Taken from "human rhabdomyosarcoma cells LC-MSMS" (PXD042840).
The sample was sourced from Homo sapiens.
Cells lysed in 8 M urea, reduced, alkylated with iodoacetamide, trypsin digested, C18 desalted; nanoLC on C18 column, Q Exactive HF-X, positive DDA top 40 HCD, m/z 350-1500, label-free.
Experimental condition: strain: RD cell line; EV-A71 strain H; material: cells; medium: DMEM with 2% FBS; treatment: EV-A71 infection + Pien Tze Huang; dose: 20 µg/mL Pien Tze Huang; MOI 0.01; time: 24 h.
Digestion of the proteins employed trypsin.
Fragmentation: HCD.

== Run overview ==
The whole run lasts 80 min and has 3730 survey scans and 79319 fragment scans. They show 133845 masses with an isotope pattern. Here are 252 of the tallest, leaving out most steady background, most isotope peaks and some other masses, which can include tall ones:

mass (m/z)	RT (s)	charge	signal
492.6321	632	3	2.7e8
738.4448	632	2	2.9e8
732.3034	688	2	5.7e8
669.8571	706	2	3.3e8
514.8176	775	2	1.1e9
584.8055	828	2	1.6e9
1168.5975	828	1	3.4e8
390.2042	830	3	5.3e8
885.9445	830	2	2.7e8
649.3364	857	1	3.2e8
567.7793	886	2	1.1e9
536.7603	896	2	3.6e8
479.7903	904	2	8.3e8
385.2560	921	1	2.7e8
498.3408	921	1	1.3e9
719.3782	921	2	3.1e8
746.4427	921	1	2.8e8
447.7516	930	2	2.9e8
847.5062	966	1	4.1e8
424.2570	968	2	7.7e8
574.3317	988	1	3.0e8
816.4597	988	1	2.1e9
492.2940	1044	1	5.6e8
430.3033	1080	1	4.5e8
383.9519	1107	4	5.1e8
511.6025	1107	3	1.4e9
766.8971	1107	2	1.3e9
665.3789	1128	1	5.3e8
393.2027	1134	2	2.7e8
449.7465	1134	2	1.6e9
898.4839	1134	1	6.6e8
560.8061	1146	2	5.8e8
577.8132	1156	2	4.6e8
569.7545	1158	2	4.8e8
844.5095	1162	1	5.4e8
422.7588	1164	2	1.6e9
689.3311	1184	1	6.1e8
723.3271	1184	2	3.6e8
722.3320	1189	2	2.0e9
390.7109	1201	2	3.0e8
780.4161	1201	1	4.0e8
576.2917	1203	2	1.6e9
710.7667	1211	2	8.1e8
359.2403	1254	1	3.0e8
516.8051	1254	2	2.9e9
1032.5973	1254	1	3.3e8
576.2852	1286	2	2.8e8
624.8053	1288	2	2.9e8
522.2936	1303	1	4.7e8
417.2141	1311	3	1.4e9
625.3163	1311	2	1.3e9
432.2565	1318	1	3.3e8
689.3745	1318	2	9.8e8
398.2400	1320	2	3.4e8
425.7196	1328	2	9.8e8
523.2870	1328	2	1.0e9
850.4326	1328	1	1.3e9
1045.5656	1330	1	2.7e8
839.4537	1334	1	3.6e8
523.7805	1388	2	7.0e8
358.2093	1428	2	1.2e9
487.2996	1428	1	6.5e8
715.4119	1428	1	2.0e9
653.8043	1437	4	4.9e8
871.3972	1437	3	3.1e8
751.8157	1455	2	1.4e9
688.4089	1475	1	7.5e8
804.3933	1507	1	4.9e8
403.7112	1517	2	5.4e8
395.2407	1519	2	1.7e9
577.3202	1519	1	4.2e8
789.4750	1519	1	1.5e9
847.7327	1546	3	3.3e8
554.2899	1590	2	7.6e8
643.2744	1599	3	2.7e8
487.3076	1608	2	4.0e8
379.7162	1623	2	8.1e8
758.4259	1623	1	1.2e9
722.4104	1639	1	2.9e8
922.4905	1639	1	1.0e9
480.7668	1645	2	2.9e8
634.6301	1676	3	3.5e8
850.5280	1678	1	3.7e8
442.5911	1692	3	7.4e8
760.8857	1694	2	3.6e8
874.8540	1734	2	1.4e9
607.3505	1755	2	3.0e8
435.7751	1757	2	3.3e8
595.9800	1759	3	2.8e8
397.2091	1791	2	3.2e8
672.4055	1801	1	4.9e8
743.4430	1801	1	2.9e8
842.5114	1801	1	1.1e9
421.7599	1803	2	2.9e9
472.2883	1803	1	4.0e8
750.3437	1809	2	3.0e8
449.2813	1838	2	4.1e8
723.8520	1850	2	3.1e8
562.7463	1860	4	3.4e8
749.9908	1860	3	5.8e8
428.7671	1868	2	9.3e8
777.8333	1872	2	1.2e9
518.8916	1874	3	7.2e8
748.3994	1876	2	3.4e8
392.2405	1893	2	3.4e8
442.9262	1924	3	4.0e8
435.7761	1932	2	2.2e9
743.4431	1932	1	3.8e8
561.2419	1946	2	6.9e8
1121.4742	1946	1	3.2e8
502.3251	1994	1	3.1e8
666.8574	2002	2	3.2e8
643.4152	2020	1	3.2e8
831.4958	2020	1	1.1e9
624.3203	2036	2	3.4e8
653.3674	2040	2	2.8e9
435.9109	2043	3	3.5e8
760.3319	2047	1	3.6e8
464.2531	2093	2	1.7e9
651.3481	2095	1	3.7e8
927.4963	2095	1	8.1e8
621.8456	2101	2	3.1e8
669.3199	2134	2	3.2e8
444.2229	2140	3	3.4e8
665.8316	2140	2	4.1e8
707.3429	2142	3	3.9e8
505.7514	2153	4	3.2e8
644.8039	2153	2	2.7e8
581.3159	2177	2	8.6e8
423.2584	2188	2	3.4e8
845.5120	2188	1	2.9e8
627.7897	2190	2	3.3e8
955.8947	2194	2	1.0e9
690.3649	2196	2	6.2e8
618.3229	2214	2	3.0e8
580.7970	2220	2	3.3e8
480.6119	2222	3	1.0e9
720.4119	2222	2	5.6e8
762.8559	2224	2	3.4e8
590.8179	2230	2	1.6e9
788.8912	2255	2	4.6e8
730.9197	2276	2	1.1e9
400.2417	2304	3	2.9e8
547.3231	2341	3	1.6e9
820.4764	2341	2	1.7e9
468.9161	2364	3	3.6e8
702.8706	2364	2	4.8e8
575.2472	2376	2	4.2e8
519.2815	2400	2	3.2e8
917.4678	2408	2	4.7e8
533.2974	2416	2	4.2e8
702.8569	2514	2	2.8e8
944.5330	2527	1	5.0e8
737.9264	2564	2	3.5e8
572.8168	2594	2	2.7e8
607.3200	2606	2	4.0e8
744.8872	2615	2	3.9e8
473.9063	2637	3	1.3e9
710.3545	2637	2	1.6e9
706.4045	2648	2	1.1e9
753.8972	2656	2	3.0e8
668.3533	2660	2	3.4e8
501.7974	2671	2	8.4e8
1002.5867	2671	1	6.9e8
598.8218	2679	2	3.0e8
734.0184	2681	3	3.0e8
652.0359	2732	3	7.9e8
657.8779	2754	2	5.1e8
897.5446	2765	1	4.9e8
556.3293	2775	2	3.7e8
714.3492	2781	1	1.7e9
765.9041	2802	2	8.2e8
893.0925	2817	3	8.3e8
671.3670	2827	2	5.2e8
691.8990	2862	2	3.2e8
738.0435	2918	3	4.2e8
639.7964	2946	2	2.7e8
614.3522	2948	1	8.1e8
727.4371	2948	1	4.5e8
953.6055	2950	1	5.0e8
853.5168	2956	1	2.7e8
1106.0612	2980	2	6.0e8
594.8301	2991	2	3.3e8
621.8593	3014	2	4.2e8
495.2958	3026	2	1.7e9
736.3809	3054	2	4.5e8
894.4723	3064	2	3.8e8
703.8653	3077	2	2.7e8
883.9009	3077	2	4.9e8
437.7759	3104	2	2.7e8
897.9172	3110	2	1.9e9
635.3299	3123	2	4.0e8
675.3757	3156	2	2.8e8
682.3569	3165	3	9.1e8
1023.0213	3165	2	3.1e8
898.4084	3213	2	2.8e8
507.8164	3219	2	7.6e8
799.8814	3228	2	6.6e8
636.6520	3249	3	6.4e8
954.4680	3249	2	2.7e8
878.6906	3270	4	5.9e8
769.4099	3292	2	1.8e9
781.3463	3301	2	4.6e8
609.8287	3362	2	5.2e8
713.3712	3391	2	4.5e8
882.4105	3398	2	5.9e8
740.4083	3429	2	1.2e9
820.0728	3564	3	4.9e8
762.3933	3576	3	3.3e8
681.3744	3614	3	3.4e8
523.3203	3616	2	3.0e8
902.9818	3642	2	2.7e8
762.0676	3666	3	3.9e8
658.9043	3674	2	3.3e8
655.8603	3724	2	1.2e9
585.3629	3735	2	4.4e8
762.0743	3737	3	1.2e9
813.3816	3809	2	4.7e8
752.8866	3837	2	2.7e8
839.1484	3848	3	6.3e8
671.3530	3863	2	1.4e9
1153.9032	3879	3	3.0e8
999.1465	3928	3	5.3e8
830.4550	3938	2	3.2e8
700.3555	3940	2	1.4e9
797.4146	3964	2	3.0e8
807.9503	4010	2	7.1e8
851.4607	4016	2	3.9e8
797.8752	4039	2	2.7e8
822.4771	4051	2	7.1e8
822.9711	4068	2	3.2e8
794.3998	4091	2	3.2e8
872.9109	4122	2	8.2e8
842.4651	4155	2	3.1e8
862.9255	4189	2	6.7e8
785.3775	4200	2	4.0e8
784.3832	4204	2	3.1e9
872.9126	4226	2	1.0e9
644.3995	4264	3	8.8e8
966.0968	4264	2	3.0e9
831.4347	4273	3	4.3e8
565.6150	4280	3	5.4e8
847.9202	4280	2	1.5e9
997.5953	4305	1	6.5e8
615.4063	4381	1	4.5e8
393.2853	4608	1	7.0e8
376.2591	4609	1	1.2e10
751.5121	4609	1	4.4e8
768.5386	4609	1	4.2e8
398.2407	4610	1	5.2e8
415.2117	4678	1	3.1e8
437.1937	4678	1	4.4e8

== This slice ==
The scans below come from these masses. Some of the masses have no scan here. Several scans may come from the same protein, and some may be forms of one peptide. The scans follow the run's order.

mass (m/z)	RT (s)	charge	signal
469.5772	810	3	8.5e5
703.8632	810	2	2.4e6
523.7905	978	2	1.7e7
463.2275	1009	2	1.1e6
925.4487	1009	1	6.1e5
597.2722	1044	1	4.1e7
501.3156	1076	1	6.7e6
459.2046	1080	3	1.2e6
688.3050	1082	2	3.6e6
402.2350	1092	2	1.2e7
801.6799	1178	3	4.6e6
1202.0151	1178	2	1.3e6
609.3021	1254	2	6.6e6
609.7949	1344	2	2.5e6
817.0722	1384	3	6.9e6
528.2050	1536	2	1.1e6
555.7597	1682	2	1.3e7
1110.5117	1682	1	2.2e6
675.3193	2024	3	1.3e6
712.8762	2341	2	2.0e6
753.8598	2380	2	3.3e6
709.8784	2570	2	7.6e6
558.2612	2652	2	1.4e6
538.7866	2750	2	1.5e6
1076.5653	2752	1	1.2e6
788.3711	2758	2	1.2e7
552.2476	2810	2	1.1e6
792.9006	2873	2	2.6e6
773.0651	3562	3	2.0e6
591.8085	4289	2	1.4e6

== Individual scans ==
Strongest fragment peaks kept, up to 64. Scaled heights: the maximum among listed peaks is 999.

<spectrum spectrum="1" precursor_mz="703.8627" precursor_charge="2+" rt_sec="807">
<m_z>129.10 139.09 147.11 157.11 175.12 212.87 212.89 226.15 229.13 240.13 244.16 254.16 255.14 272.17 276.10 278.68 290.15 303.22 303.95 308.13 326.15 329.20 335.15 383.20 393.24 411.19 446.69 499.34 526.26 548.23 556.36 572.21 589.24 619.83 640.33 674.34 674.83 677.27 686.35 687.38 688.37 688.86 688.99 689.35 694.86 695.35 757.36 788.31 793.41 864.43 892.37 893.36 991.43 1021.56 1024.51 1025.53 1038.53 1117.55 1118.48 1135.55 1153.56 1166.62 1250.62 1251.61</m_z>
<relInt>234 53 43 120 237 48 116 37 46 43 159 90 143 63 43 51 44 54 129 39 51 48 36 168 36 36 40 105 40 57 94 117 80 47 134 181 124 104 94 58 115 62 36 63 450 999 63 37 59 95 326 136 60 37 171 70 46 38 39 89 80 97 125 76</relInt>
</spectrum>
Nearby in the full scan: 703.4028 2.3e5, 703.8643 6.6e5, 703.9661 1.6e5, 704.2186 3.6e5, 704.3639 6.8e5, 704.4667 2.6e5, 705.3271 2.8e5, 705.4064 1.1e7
Fragment annotation: 695.35 [precursor-NH3++] | 694.86 [precursor-H2O++] | 175.12 [y1] | 1024.51 [y11] | 383.20 [b3] | 255.14 [y2-NH3] | 1250.62 [y13] | 157.11 [y1-H2O] | 864.43 [b9] | 254.16 [b2] | 1135.55 [b12] | 1153.56 [y12] | 272.17 [y2] | 526.26 [y5-NH3] | 1117.55 [b12-H2O]
Candidate: RPEGPGAQAPSSPR (almost certain)

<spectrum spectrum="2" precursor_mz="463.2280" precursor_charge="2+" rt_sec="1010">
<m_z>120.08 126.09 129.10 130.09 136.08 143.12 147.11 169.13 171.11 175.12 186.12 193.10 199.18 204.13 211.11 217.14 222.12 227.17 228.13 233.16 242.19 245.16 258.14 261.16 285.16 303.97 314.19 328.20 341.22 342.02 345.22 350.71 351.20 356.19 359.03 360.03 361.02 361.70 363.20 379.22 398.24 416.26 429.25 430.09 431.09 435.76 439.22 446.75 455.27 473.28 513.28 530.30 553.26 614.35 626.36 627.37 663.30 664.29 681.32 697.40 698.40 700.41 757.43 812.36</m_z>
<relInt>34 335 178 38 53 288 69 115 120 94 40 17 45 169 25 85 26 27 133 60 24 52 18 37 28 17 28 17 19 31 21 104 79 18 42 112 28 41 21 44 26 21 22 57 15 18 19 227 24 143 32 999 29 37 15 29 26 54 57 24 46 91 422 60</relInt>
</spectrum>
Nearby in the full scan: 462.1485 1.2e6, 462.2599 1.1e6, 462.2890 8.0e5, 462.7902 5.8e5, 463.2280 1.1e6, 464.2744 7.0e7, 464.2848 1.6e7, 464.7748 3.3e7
Fragment annotation: 129.10 [y1-H2O] | 217.14 [a2] | 147.11 [y1] | 812.36 [y6] | 681.32 [y5] | 664.29 [y5-NH3] | 136.08 [imm Y] | 130.09 [y1-NH3] | 553.26 [y4] | 663.30 [y5-H2O] | 439.22 [y3] | 258.14 [y2-H2O]
Candidate: LMQNYEK (highly likely)

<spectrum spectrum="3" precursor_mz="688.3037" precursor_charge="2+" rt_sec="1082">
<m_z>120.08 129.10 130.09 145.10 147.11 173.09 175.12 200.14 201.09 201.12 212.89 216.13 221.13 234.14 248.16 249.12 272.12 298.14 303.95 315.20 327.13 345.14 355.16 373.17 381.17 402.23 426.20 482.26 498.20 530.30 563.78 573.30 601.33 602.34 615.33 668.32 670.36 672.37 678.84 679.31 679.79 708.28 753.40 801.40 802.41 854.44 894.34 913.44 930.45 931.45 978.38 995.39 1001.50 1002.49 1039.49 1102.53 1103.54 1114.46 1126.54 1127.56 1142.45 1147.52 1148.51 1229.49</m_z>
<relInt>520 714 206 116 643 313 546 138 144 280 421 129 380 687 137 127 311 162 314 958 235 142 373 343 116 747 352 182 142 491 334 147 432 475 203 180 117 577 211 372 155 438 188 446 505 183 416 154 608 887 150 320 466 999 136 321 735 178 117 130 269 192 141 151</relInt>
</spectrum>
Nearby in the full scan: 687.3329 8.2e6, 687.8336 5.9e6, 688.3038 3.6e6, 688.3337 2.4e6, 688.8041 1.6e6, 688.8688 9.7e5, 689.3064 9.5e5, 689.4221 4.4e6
Fragment annotation: 129.10 [y1-H2O] | 234.14 [y2] | 147.11 [y1] | 120.08 [imm F] | 708.28 [b5] | 894.34 [b7] | 679.31 [precursor-H2O++] | 995.39 [b8] | 1142.45 [b9] | 130.09 [y1-NH3] | 482.26 [y4] | 668.32 [y6] | 1114.46 [a9] | 679.79 [precursor-NH3++] | 1229.49 [b10] | 978.38 [b8-NH3] | 498.20 [b8++] | 216.13 [y2-H2O]
Candidate: FRC(cam)EDGETFSK (almost certain)
Probably co-isolated: GDVTAEEAAGASPAK, 2+, precursor 687.33. Ions: 272.12 [b3] | 315.20 [y3] | 373.17 [b4] | 402.23 [y4] | 601.33 [y7] | 672.37 [y8] | 930.45 [y10]

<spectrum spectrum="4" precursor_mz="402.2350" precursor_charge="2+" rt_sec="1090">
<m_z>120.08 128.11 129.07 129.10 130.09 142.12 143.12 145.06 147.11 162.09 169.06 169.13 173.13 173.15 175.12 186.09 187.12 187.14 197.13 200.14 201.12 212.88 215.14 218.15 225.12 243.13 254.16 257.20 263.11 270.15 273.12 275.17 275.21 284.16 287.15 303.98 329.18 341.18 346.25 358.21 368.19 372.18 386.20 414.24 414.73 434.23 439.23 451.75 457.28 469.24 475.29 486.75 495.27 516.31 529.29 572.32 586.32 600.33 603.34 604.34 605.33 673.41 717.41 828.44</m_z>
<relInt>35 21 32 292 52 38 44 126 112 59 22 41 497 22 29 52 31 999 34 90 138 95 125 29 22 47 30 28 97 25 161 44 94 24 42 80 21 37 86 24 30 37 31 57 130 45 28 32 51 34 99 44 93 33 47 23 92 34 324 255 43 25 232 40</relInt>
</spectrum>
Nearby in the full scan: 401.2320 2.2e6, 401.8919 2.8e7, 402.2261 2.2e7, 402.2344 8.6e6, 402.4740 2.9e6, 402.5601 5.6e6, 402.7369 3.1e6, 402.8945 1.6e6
Fragment annotation: 129.10 [y1-H2O] | 604.34 [y5] | 147.11 [y1] | 475.29 [y4] | 275.21 [y2] | 586.32 [y5-H2O] | 200.14 [b2] | 346.25 [y3] | 130.09 [y1-NH3] | 457.28 [y4-H2O] | 358.21 [y6-NH3++] | 329.18 [b3]
Candidate: AKEEAKK (about even); else TVSLGAGAK (about even)
More than one peptide fits the precursor and some of the fragments.

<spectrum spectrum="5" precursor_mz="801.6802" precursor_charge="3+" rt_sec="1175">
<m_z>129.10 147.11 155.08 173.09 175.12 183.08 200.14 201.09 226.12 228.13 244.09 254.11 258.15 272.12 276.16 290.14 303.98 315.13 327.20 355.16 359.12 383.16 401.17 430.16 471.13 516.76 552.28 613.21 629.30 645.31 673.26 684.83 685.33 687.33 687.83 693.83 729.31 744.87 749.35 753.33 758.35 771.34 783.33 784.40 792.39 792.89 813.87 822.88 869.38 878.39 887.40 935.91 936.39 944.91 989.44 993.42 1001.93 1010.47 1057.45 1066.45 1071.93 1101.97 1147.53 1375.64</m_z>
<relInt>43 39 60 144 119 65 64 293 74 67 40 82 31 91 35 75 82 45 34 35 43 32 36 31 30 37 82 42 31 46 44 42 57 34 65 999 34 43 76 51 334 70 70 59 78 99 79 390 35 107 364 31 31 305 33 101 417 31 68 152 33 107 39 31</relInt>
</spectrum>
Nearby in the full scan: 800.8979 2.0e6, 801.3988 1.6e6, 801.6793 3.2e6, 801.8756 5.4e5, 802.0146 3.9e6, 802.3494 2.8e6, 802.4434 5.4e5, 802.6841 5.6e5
Fragment annotation: 693.83 [y13++] | 1001.93 [y18++] | 822.88 [y15++] | 887.40 [y16++] | 758.35 [y14++] | 944.91 [y17++] | 201.09 [b2] | 1066.45 [y19++] | 173.09 [a2] | 175.12 [y1] | 878.39 [y16-H2O++] | 1101.97 [y20++] | 993.42 [y18-NH3++] | 272.12 [b3] | 552.28 [y10++] | 254.11 [b3-H2O] | 813.87 [y15-H2O++] | 749.35 [y14-H2O++] | 290.14 [y2] | 1057.45 [b20++] | 183.08 [b2-H2O] | 155.08 [internal PG] | 685.33 [y13-H2O++ M+1] | 645.31 [y12++] | 315.13 [internal AEN] | 359.12 [internal END] | 684.83 [y13-H2O++] | 613.21 [b6-NH3] | 244.09 [internal EN] | 516.76 [y9++] | 401.17 [b4] | 355.16 [internal PGEA] | 383.16 [b4-H2O] | 935.91 [y17-H2O++] | 936.39 [y17-NH3++] | 430.16 [internal AEND]
Candidate: EAAENDEEEPGEATGEAVREDR (almost certain)

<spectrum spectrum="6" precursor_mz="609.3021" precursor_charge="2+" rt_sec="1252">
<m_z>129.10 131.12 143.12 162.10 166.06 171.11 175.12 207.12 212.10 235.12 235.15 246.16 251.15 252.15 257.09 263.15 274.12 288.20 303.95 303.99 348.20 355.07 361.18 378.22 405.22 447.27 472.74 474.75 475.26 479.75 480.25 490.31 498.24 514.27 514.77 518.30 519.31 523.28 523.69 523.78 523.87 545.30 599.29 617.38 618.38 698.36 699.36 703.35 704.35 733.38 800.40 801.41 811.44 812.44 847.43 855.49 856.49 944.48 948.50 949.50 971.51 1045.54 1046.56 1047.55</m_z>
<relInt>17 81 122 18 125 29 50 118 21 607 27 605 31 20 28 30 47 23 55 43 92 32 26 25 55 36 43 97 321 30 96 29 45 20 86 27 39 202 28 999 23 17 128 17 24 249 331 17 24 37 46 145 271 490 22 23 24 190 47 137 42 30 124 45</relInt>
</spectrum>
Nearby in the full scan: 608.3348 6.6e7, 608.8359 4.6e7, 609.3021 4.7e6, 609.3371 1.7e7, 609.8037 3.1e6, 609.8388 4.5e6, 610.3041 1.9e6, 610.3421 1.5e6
Fragment annotation: 944.48 [y9] | 175.12 [y1] | 274.12 [b2] | 472.74 [y9++] | 733.38 [y7] | 288.20 [y2] | 847.43 [y8] | 545.30 [y5]
Candidate: LC(cam)PNSTGAEIR (highly likely)
Probably co-isolated: GIPHLVTHDAR, 2+, precursor 608.33. Ions: 171.11 [b2] | 246.16 [y2] | 361.18 [y3] | 405.22 [b4] | 498.24 [y4] | 599.29 [y5] | 617.38 [b6] | 698.36 [y6] | 811.44 [y7] | 855.49 [b8] | 948.50 [y8]

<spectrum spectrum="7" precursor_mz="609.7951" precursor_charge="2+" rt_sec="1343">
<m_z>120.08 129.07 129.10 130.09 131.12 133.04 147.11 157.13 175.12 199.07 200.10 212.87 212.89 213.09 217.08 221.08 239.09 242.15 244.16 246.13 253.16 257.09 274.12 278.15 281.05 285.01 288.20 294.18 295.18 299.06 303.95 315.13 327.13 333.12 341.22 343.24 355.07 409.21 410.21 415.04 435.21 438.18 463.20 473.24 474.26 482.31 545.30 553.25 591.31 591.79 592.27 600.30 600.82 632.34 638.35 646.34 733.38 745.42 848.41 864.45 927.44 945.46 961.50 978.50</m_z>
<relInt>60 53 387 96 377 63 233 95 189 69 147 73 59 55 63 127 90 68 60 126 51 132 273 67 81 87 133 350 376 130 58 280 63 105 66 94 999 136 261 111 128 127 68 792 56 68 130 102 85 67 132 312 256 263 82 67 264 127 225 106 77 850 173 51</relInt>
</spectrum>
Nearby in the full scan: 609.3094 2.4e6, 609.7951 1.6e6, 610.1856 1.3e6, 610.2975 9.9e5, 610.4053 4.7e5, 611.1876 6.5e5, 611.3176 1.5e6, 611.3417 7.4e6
Against scan 6, this peptide measures about 0.99 Da heavier. The peaks in common include scan 6's b2, y1, y2, y5 and y7. Shifted by that mass, divided by the ion's charge: that scan's y8 to 848.41, y9 to 945.46, y9++ to 473.24.
Fragment annotation: 945.46 [y9] | 473.24 [y9++] | 274.12 [b2] | 733.38 [y7] | 848.41 [y8] | 175.12 [y1] | 288.20 [y2] | 545.30 [y5] | 246.13 [a2] | 553.25 [y10++] | 927.44 [y9-H2O] | 133.04 [imm C(cam)]
Candidate: LC(cam)PN(deam)STGAEIR (almost certain)

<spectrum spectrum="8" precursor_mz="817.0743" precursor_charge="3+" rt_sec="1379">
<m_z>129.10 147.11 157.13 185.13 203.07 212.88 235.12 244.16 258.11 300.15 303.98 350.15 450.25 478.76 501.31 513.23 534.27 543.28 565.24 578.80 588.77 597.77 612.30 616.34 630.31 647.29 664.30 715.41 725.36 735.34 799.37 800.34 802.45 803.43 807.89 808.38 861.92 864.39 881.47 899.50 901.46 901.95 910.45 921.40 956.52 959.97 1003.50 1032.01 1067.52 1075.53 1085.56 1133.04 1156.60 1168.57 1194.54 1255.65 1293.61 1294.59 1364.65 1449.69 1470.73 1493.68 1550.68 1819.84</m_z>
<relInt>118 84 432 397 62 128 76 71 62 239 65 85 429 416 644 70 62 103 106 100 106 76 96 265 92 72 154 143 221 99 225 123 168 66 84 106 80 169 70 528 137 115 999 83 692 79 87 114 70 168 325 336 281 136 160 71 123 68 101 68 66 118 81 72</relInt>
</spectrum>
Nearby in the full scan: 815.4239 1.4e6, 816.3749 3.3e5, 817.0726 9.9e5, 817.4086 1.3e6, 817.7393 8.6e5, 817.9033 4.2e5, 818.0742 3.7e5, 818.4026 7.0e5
Fragment annotation: 910.45 [y17++] | 956.52 [y9] | 501.31 [y4] | 899.50 [y8] | 157.13 [a2] | 450.25 [y8++] | 478.76 [y9++] | 185.13 [b2] | 1133.04 [y22++] | 1085.56 [y10] | 1156.60 [y11] | 616.34 [y5] | 300.15 [b3] | 1075.53 [y21++] | 802.45 [y7] | 1194.54 [b12] | 664.30 [internal PHDSQV] | 715.41 [y6] | 901.46 [y17-H2O++] | 1168.57 [y23++] | 1293.61 [b13] | 129.10 [y1-H2O] | 1493.68 [b15] | 901.95 [y17-NH3++] | 1032.01 [y20++] | 565.24 [internal PHDSQ] | 588.77 [b12-H2O++] | 543.28 [y10++] | 1364.65 [b14] | 578.80 [y11++] | 612.30 [b7-H2O] | 630.31 [b7] | 1003.50 [y19++] | 350.15 [internal PHD] | 147.11 [y1] | 1550.68 [b16] | 861.92 [y16++] | 959.97 [y18++] | 597.77 [b12++] | 235.12 [internal PH] | 647.29 [b13++] | 1255.65 [y12] | 244.16 [y2] | 513.23 [b6-H2O] | 881.47 [y8-H2O] | 1470.73 [y14] | 203.07 [internal DS] | 534.27 [y10-H2O++] | 258.11 [internal AEG]
Candidate: LADSGSVPHDSQVAEGPSVDTRPK (almost certain)

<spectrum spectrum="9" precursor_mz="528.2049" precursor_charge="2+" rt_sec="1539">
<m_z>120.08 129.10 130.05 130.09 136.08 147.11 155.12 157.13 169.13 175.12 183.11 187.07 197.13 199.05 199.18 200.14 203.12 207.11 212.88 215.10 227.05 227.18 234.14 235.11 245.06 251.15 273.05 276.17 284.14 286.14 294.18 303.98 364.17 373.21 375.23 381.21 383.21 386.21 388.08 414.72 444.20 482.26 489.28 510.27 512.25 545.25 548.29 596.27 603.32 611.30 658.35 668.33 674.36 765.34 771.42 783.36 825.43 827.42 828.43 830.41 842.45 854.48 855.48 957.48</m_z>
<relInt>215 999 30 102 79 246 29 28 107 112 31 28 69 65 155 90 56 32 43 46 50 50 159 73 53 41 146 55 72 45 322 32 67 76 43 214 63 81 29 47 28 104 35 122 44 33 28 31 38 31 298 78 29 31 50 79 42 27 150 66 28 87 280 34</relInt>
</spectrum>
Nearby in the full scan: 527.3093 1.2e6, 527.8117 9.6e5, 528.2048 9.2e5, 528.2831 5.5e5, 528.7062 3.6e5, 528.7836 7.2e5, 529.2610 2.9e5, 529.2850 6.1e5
Relative to scan 3, this peptide measures about 320.20 Da lighter. Recurring here: that scan's y1, y2, y4 and y6. Shifted by that mass: scan 3's b5 to 388.08 (b3 here).
Fragment annotation: 129.10 [y1-H2O] | 147.11 [y1] | 120.08 [imm F] | 381.21 [y3] | 234.14 [y2] | 273.05 [b2] | 482.26 [y4] | 130.09 [y1-NH3] | 783.36 [y7] | 668.33 [y6] | 245.06 [a2] | 765.34 [y7-H2O] | 611.30 [y5] | 388.08 [b3]
Candidate: C(pyrocam)EDGETFSK (more likely than not)

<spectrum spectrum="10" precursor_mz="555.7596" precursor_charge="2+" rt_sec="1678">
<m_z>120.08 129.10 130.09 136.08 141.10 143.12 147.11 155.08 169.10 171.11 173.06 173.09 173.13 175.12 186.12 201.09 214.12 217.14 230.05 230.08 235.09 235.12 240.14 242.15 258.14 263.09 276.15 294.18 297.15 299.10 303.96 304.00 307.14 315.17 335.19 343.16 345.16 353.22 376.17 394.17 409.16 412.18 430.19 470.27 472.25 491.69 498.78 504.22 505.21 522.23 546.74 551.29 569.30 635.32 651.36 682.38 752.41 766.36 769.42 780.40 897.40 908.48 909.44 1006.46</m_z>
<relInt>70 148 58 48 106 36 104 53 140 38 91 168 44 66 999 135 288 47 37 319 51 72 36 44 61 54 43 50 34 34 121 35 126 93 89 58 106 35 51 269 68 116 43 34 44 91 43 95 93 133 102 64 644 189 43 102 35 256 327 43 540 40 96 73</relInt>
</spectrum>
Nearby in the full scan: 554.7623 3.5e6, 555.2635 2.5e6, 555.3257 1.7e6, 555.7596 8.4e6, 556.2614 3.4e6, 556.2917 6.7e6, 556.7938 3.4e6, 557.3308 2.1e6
Fragment annotation: 186.12 [a2] | 897.40 [y7] | 214.12 [b2] | 394.17 [y3] | 766.36 [y6] | 635.32 [y5] | 129.10 [y1-H2O] | 522.23 [y4] | 307.14 [y2] | 345.16 [b3] | 147.11 [y1] | 504.22 [y4-H2O] | 505.21 [y4-NH3] | 130.09 [y1-NH3] | 263.09 [internal MM] | 235.09 [internal MM-CO] | 376.17 [internal MMI] | 242.15 [internal IQ]
Candidate: NVMMIQSC(cam)K (almost certain)

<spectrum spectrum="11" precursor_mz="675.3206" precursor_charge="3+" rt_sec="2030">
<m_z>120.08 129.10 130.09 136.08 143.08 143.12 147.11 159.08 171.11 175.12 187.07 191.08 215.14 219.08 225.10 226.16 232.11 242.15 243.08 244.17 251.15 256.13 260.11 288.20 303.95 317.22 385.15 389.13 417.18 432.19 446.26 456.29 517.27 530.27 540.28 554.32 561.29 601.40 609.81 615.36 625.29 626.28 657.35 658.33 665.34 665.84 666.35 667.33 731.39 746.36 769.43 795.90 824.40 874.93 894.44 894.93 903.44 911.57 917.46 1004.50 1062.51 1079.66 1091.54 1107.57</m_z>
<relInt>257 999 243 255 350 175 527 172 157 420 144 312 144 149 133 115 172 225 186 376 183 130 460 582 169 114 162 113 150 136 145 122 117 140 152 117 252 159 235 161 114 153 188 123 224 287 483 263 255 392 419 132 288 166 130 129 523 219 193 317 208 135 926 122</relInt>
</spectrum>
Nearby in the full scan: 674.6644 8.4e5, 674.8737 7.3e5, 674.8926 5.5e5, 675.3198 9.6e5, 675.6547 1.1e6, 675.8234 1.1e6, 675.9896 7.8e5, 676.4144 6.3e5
Fragment annotation: 903.44 [y17++] | 175.12 [y1] | 746.36 [y13++] | 191.08 [a2] | 824.40 [y15++] | 120.08 [imm F] | 609.81 [y10++] | 874.93 [y16++] | 219.08 [b2] | 795.90 [y14++] | 894.93 [y17-NH3++] | 658.33 [y11-H2O++]
Candidate: SMGTGVSADFSGFQSHRPR (highly likely)

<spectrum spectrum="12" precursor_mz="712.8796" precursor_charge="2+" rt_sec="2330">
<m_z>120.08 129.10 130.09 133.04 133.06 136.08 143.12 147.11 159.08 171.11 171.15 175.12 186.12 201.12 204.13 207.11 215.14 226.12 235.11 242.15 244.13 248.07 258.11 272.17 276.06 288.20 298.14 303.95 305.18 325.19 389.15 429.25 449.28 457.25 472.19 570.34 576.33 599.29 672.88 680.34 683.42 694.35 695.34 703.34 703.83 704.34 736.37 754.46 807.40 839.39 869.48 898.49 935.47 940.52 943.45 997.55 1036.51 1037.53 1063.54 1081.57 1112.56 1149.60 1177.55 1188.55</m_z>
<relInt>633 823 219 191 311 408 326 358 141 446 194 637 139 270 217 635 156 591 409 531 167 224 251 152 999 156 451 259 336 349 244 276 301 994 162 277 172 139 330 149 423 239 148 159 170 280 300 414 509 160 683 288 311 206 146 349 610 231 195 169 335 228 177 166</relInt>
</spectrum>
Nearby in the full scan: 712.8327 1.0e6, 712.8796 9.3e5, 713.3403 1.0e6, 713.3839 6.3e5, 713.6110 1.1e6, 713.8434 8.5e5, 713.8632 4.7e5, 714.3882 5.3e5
Fragment annotation: 457.25 [y4] | 869.48 [y8] | 175.12 [y1] | 242.15 [b3] | 171.11 [b2] | 683.42 [y6] | 754.46 [y7] | 997.55 [y10] | 1112.56 [y11] | 143.12 [a2] | 570.34 [y5] | 258.11 [internal AAD] | 940.52 [y9]
Candidate: GIAADGAN(deam)ALLPANR (almost certain)

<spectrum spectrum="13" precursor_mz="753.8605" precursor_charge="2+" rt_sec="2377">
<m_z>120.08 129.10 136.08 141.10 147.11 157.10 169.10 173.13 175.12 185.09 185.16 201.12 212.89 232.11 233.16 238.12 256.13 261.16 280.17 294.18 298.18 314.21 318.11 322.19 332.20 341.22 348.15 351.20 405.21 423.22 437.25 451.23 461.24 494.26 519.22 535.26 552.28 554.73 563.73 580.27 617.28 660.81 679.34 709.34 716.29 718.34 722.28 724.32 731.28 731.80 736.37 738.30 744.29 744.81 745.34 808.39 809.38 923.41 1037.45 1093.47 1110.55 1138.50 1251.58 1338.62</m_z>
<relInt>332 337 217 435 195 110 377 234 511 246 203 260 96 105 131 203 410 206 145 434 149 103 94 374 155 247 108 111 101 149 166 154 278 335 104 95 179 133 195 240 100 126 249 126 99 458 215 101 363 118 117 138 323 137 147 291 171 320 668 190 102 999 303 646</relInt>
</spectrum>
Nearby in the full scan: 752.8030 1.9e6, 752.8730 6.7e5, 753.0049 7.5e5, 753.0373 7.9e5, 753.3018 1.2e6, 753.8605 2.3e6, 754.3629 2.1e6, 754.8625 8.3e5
Fragment annotation: 1138.50 [y9] | 1037.45 [y8] | 1338.62 [y11] | 175.12 [y1] | 718.34 [y12++] | 141.10 [a2] | 256.13 [b3] | 169.10 [b2] | 322.19 [y2] | 120.08 [imm F] | 923.41 [y7] | 1251.58 [y10] | 808.39 [y6] | 201.12 [internal SL] | 679.34 [y5] | 185.09 [internal PS] | 580.27 [y4] | 173.13 [internal SL-CO] | 238.12 [b3-H2O] | 451.23 [y3] | 298.18 [internal PSL] | 745.34 [precursor-NH3++] | 280.17 [internal PSL-H2O] | 709.34 [y12-H2O++] | 660.81 [y11-H2O++] | 351.20 [b4-H2O] | 157.10 [internal PS-CO] | 519.22 [y8++] | 617.28 [y10-H2O++]
Candidate: APSLTNDEVEEFR (almost certain)

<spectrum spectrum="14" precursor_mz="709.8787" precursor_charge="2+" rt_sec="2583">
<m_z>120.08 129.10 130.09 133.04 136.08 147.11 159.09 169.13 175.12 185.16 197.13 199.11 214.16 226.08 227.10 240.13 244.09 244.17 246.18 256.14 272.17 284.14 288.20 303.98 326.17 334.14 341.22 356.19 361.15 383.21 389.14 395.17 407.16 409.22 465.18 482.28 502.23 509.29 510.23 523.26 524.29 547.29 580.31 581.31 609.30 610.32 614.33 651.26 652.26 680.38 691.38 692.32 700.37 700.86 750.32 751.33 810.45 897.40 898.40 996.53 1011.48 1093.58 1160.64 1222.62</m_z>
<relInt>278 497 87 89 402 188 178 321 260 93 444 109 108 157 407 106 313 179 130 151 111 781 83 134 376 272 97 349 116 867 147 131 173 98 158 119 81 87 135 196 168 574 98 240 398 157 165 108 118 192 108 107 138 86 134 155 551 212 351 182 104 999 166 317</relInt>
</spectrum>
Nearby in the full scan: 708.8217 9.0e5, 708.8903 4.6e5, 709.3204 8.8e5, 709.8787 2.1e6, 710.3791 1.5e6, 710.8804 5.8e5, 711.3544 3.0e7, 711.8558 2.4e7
Fragment annotation: 1093.58 [y10] | 383.21 [internal PWV] | 547.29 [y10++] | 810.45 [y8] | 197.13 [b2] | 609.30 [b5] | 326.17 [b3] | 356.19 [y7++] | 169.13 [a2] | 1222.62 [y11] | 175.12 [y1] | 581.31 [a5] | 996.53 [y9] | 159.09 [imm W] | 614.33 [y6] | 272.17 [y2]
Candidate: VPEPWVPPSSAPR (almost certain)

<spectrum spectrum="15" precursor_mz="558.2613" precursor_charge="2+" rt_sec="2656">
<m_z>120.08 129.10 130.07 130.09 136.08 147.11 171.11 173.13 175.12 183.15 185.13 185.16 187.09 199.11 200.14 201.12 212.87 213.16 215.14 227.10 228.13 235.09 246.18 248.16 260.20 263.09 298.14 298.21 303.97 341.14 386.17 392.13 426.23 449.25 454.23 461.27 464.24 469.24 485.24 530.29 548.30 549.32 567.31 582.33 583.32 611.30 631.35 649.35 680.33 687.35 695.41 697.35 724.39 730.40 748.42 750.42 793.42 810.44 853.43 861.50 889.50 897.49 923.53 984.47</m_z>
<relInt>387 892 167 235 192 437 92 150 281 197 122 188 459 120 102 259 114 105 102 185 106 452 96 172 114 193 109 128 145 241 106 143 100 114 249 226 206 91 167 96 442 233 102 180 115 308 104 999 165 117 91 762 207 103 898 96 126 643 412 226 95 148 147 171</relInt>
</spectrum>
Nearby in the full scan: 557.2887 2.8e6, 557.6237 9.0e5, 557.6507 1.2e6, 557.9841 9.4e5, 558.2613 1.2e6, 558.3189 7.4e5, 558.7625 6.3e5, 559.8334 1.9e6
Fragment annotation: 129.10 [y1-H2O] | 235.09 [a2] | 147.11 [y1] | 853.43 [y7] | 120.08 [imm F] | 611.30 [y5] | 130.09 [y1-NH3] | 724.39 [y6] | 464.24 [y4] | 263.09 [b2] | 248.16 [y2] | 984.47 [y8] | 392.13 [b3]
Candidate: MMEIFSETK (almost certain)

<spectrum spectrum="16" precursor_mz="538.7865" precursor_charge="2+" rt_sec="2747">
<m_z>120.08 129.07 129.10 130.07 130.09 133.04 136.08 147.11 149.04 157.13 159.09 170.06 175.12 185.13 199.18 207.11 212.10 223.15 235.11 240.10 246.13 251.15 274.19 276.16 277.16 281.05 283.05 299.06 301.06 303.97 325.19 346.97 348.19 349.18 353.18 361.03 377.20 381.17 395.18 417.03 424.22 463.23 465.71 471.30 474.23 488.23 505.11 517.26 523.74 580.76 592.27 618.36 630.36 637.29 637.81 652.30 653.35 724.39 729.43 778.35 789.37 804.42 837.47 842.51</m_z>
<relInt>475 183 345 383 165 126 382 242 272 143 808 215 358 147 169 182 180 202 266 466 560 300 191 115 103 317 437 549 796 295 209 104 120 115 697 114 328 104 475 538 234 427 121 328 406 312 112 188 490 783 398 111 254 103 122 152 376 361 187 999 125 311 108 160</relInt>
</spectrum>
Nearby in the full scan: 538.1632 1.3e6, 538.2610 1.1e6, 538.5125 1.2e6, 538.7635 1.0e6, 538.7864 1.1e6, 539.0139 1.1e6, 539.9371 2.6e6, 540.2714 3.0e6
Fragment annotation: 353.18 [b3] | 240.10 [b2] | 136.08 [imm Y] | 653.35 [y5] | 724.39 [y6] | 129.10 [y1-H2O] | 377.20 [y3] | 147.11 [y1] | 424.22 [b4] | 325.19 [a3] | 212.10 [a2] | 130.09 [y1-NH3] | 276.16 [y2] | 837.47 [y7]
Candidate: (pyro)-QQLALYTEK (almost certain)

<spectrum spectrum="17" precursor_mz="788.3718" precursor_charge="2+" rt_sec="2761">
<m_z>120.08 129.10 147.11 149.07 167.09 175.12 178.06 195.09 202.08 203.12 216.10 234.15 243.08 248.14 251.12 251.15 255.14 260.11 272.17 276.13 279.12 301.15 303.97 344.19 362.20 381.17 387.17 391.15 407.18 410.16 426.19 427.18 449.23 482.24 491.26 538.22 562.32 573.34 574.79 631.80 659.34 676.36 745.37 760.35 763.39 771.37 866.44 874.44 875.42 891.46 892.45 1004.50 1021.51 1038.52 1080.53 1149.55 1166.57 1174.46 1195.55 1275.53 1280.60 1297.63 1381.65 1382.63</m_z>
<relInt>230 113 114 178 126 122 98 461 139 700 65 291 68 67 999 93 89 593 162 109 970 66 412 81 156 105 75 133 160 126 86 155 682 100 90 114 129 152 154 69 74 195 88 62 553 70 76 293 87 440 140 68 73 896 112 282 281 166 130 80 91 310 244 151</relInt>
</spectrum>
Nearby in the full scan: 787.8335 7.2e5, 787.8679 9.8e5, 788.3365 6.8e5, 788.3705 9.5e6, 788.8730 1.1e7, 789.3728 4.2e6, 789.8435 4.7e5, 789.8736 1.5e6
Fragment annotation: 195.09 [b2] | 120.08 [imm F] | 1195.55 [y10] | 167.09 [a2] | 175.12 [y1] | 1080.53 [y9] | 381.17 [b3] | 491.26 [y4] | 866.44 [y7]
Candidate: GHWDDVFLDSTQR (highly likely)

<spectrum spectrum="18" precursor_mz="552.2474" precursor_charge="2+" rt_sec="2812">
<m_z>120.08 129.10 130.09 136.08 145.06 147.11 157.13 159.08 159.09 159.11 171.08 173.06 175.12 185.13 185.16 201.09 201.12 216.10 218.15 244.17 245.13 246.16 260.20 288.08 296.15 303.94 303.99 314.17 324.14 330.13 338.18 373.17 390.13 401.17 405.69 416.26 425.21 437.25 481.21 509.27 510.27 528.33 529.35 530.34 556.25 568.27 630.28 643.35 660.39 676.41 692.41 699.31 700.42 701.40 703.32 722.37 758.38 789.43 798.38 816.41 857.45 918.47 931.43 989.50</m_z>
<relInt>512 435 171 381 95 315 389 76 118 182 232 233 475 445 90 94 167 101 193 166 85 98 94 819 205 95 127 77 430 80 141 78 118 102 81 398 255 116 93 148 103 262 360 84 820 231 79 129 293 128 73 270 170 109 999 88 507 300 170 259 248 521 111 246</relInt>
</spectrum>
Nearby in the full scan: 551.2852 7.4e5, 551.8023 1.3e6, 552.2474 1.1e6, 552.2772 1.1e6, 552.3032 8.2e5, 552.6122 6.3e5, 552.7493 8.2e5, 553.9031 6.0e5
Fragment annotation: 703.32 [y5] | 556.25 [y4] | 288.08 [b3] | 120.08 [imm F] | 175.12 [y1] | 136.08 [imm Y] | 816.41 [y6] | 425.21 [y3] | 173.06 [b2] | 338.18 [y2] | 931.43 [y7] | 401.17 [b4] | 145.06 [a2] | 373.17 [a4]
Candidate: DGDLFMSYR (almost certain)
Probably co-isolated: LAEEMLGLAR, 2+, precursor 551.80. Ions: 185.13 [b2] | 246.16 [y2] | 314.17 [b3] | 416.26 [y4] | 529.35 [y5] | 789.43 [y7] | 857.45 [b8] | 918.47 [y8] | 989.50 [y9]

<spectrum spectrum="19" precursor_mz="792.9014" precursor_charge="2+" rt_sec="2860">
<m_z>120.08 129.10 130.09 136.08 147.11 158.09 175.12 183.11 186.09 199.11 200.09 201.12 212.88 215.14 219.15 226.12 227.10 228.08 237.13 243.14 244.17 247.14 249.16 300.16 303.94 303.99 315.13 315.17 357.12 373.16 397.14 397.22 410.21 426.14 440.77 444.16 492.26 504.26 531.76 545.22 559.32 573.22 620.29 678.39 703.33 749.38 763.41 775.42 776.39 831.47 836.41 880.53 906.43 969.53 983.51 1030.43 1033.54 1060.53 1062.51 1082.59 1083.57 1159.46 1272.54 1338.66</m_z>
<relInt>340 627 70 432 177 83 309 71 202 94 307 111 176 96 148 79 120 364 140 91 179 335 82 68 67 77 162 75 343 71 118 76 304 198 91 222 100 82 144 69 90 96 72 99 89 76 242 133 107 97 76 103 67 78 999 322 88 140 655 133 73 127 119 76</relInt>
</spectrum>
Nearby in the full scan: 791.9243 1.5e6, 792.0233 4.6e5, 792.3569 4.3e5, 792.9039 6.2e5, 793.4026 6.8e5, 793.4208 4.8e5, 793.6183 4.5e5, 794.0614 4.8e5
Fragment annotation: 1062.51 [y10] | 136.08 [imm Y] | 120.08 [imm F] | 247.14 [b2] | 175.12 [y1] | 410.21 [b3] | 219.15 [a2] | 531.76 [y10++] | 158.09 [y1-NH3] | 836.41 [b7] | 1338.66 [y12] | 749.38 [b6]
Candidate: FVYLPESSDSATLR (highly likely)

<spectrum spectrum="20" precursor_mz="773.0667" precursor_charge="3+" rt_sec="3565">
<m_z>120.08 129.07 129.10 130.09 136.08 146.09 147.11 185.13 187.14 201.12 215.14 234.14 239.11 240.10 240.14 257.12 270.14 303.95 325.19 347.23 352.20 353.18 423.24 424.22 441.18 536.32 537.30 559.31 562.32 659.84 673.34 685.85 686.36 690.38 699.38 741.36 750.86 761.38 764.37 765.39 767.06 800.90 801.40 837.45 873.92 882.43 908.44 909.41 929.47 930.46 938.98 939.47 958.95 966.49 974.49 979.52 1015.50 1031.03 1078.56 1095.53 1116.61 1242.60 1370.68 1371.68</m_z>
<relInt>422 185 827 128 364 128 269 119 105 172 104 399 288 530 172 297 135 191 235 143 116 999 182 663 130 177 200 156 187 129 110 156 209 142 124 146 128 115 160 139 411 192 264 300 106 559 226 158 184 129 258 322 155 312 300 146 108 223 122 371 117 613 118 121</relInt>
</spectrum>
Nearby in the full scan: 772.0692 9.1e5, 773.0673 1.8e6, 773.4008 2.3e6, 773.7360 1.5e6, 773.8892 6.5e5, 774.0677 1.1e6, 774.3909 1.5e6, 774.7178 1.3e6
Fragment annotation: 353.18 [b3-NH3] | 129.10 [y1-H2O] | 424.22 [b4-NH3] | 1242.60 [y10] | 882.43 [y14++] | 240.10 [b2-NH3] | 120.08 [imm F] | 767.06 [precursor-H2O+++] | 234.14 [y2] | 1095.53 [y9] | 136.08 [imm Y] | 966.49 [y8] | 837.45 [y7] | 974.49 [y16++] | 257.12 [b2] | 239.11 [b2-H2O] | 147.11 [y1] | 801.40 [y13++ M+1] | 938.98 [y15++] | 1031.03 [y17++] | 686.36 [y11++ M+1] | 537.30 [b5-NH3] | 800.90 [y13++] | 562.32 [y5] | 929.47 [b8-H2O] | 423.24 [b4-H2O] | 536.32 [b5-H2O] | 201.12 [internal LS] | 685.85 [y11++] | 741.36 [y12-H2O++] | 347.23 [y3] | 690.38 [y6] | 930.46 [b8-NH3] | 130.09 [y1-NH3] | 699.38 [b6-H2O] | 1371.68 [y11 M+1] | 185.13 [internal LA] | 1370.68 [y11] | 352.20 [b3-H2O] | 673.34 [y6-NH3] | 873.92 [y14-NH3++] | 187.14 [internal TL-CO] | 215.14 [internal TL]
Candidate: QQLALYTEKFEEFQNTLSK (almost certain)

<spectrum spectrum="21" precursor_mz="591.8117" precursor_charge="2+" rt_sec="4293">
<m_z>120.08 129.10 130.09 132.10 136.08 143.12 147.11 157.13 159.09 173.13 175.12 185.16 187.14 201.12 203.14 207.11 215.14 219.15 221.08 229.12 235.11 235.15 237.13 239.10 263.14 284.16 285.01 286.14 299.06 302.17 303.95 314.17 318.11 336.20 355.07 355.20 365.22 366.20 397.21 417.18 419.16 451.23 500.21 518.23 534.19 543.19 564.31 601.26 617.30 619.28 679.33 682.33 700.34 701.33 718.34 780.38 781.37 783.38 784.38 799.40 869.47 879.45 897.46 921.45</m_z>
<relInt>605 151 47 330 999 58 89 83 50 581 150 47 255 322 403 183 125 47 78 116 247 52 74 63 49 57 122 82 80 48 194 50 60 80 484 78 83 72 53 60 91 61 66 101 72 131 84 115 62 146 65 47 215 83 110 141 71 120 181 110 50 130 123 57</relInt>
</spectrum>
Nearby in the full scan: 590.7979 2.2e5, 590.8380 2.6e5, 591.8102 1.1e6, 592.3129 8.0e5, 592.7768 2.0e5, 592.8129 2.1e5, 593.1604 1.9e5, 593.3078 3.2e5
Fragment annotation: none made
Candidate: not identified

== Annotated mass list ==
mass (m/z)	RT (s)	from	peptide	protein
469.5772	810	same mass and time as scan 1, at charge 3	RPEGPGAQAPSSPR	TXLNA
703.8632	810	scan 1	RPEGPGAQAPSSPR	TXLNA
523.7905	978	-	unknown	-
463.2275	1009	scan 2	LMQNYEK	DDX10
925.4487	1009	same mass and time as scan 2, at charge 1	LMQNYEK	DDX10
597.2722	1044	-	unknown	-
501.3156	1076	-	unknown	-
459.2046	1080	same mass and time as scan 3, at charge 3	FRC(cam)EDGETFSK	CCN1
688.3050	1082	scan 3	FRC(cam)EDGETFSK	CCN1
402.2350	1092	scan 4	AKEEAKK (only a guess)	-
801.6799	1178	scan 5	EAAENDEEEPGEATGEAVREDR	JSRP1
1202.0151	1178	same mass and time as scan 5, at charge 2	EAAENDEEEPGEATGEAVREDR	JSRP1
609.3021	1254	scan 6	LC(cam)PNSTGAEIR	PSMC2
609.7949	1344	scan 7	LC(cam)PN(deam)STGAEIR	PSMC2
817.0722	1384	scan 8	LADSGSVPHDSQVAEGPSVDTRPK	JSRP1
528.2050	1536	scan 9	C(pyrocam)EDGETFSK (uncertain)	CCN1, if the peptide is right
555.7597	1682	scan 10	NVMMIQSC(cam)K	CCN1
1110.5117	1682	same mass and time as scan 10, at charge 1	NVMMIQSC(cam)K	CCN1
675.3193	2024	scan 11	SMGTGVSADFSGFQSHRPR	TRIL
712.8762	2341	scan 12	GIAADGAN(deam)ALLPANR	RPAP3
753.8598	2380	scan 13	APSLTNDEVEEFR	DDX10
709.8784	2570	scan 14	VPEPWVPPSSAPR	JSRP1
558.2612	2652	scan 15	MMEIFSETK	MND1
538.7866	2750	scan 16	(pyro)-QQLALYTEK	TXLNA
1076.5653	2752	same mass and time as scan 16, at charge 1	(pyro)-QQLALYTEK	TXLNA
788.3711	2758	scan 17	GHWDDVFLDSTQR	RPAP3
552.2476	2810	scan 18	DGDLFMSYR	NT5C2
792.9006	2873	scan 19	FVYLPESSDSATLR	TRIL
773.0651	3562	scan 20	QQLALYTEKFEEFQNTLSK	TXLNA
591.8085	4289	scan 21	unknown	-

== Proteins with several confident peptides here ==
- Scans 1, 16 and 20: 3 peptides of Alpha-taxilin (TXLNA, P40222). These scans cover residues 385-403 and 504-517 of its 546 residues.
- Scans 2 and 13: 2 peptides of Probable ATP-dependent RNA helicase DDX10 (DDX10, Q13206). These scans cover residues 56-62 and 537-549 of its 875 residues.
- Scans 3 and 10: 2 peptides of CCN family member 1 (CCN1, O00622). These scans cover residues 335-354 of its 381 residues. Scan 9 may belong here too.
- Scans 5, 8 and 14: 3 peptides of Junctional sarcoplasmic reticulum protein 1 (JSRP1, Q96MG2). These scans cover residues 41-64, 158-170 and 206-227 of its 331 residues.
- Scans 11 and 19: 2 peptides of TLR4 interactor with leucine rich repeats (TRIL, Q7L0X0). These scans cover residues 636-649 and 750-768 of its 811 residues.
- Scans 12 and 17: 2 peptides of RNA polymerase II-associated protein 3 (RPAP3, Q9H6T3). These scans cover residues 308-322 and 401-413 of its 665 residues.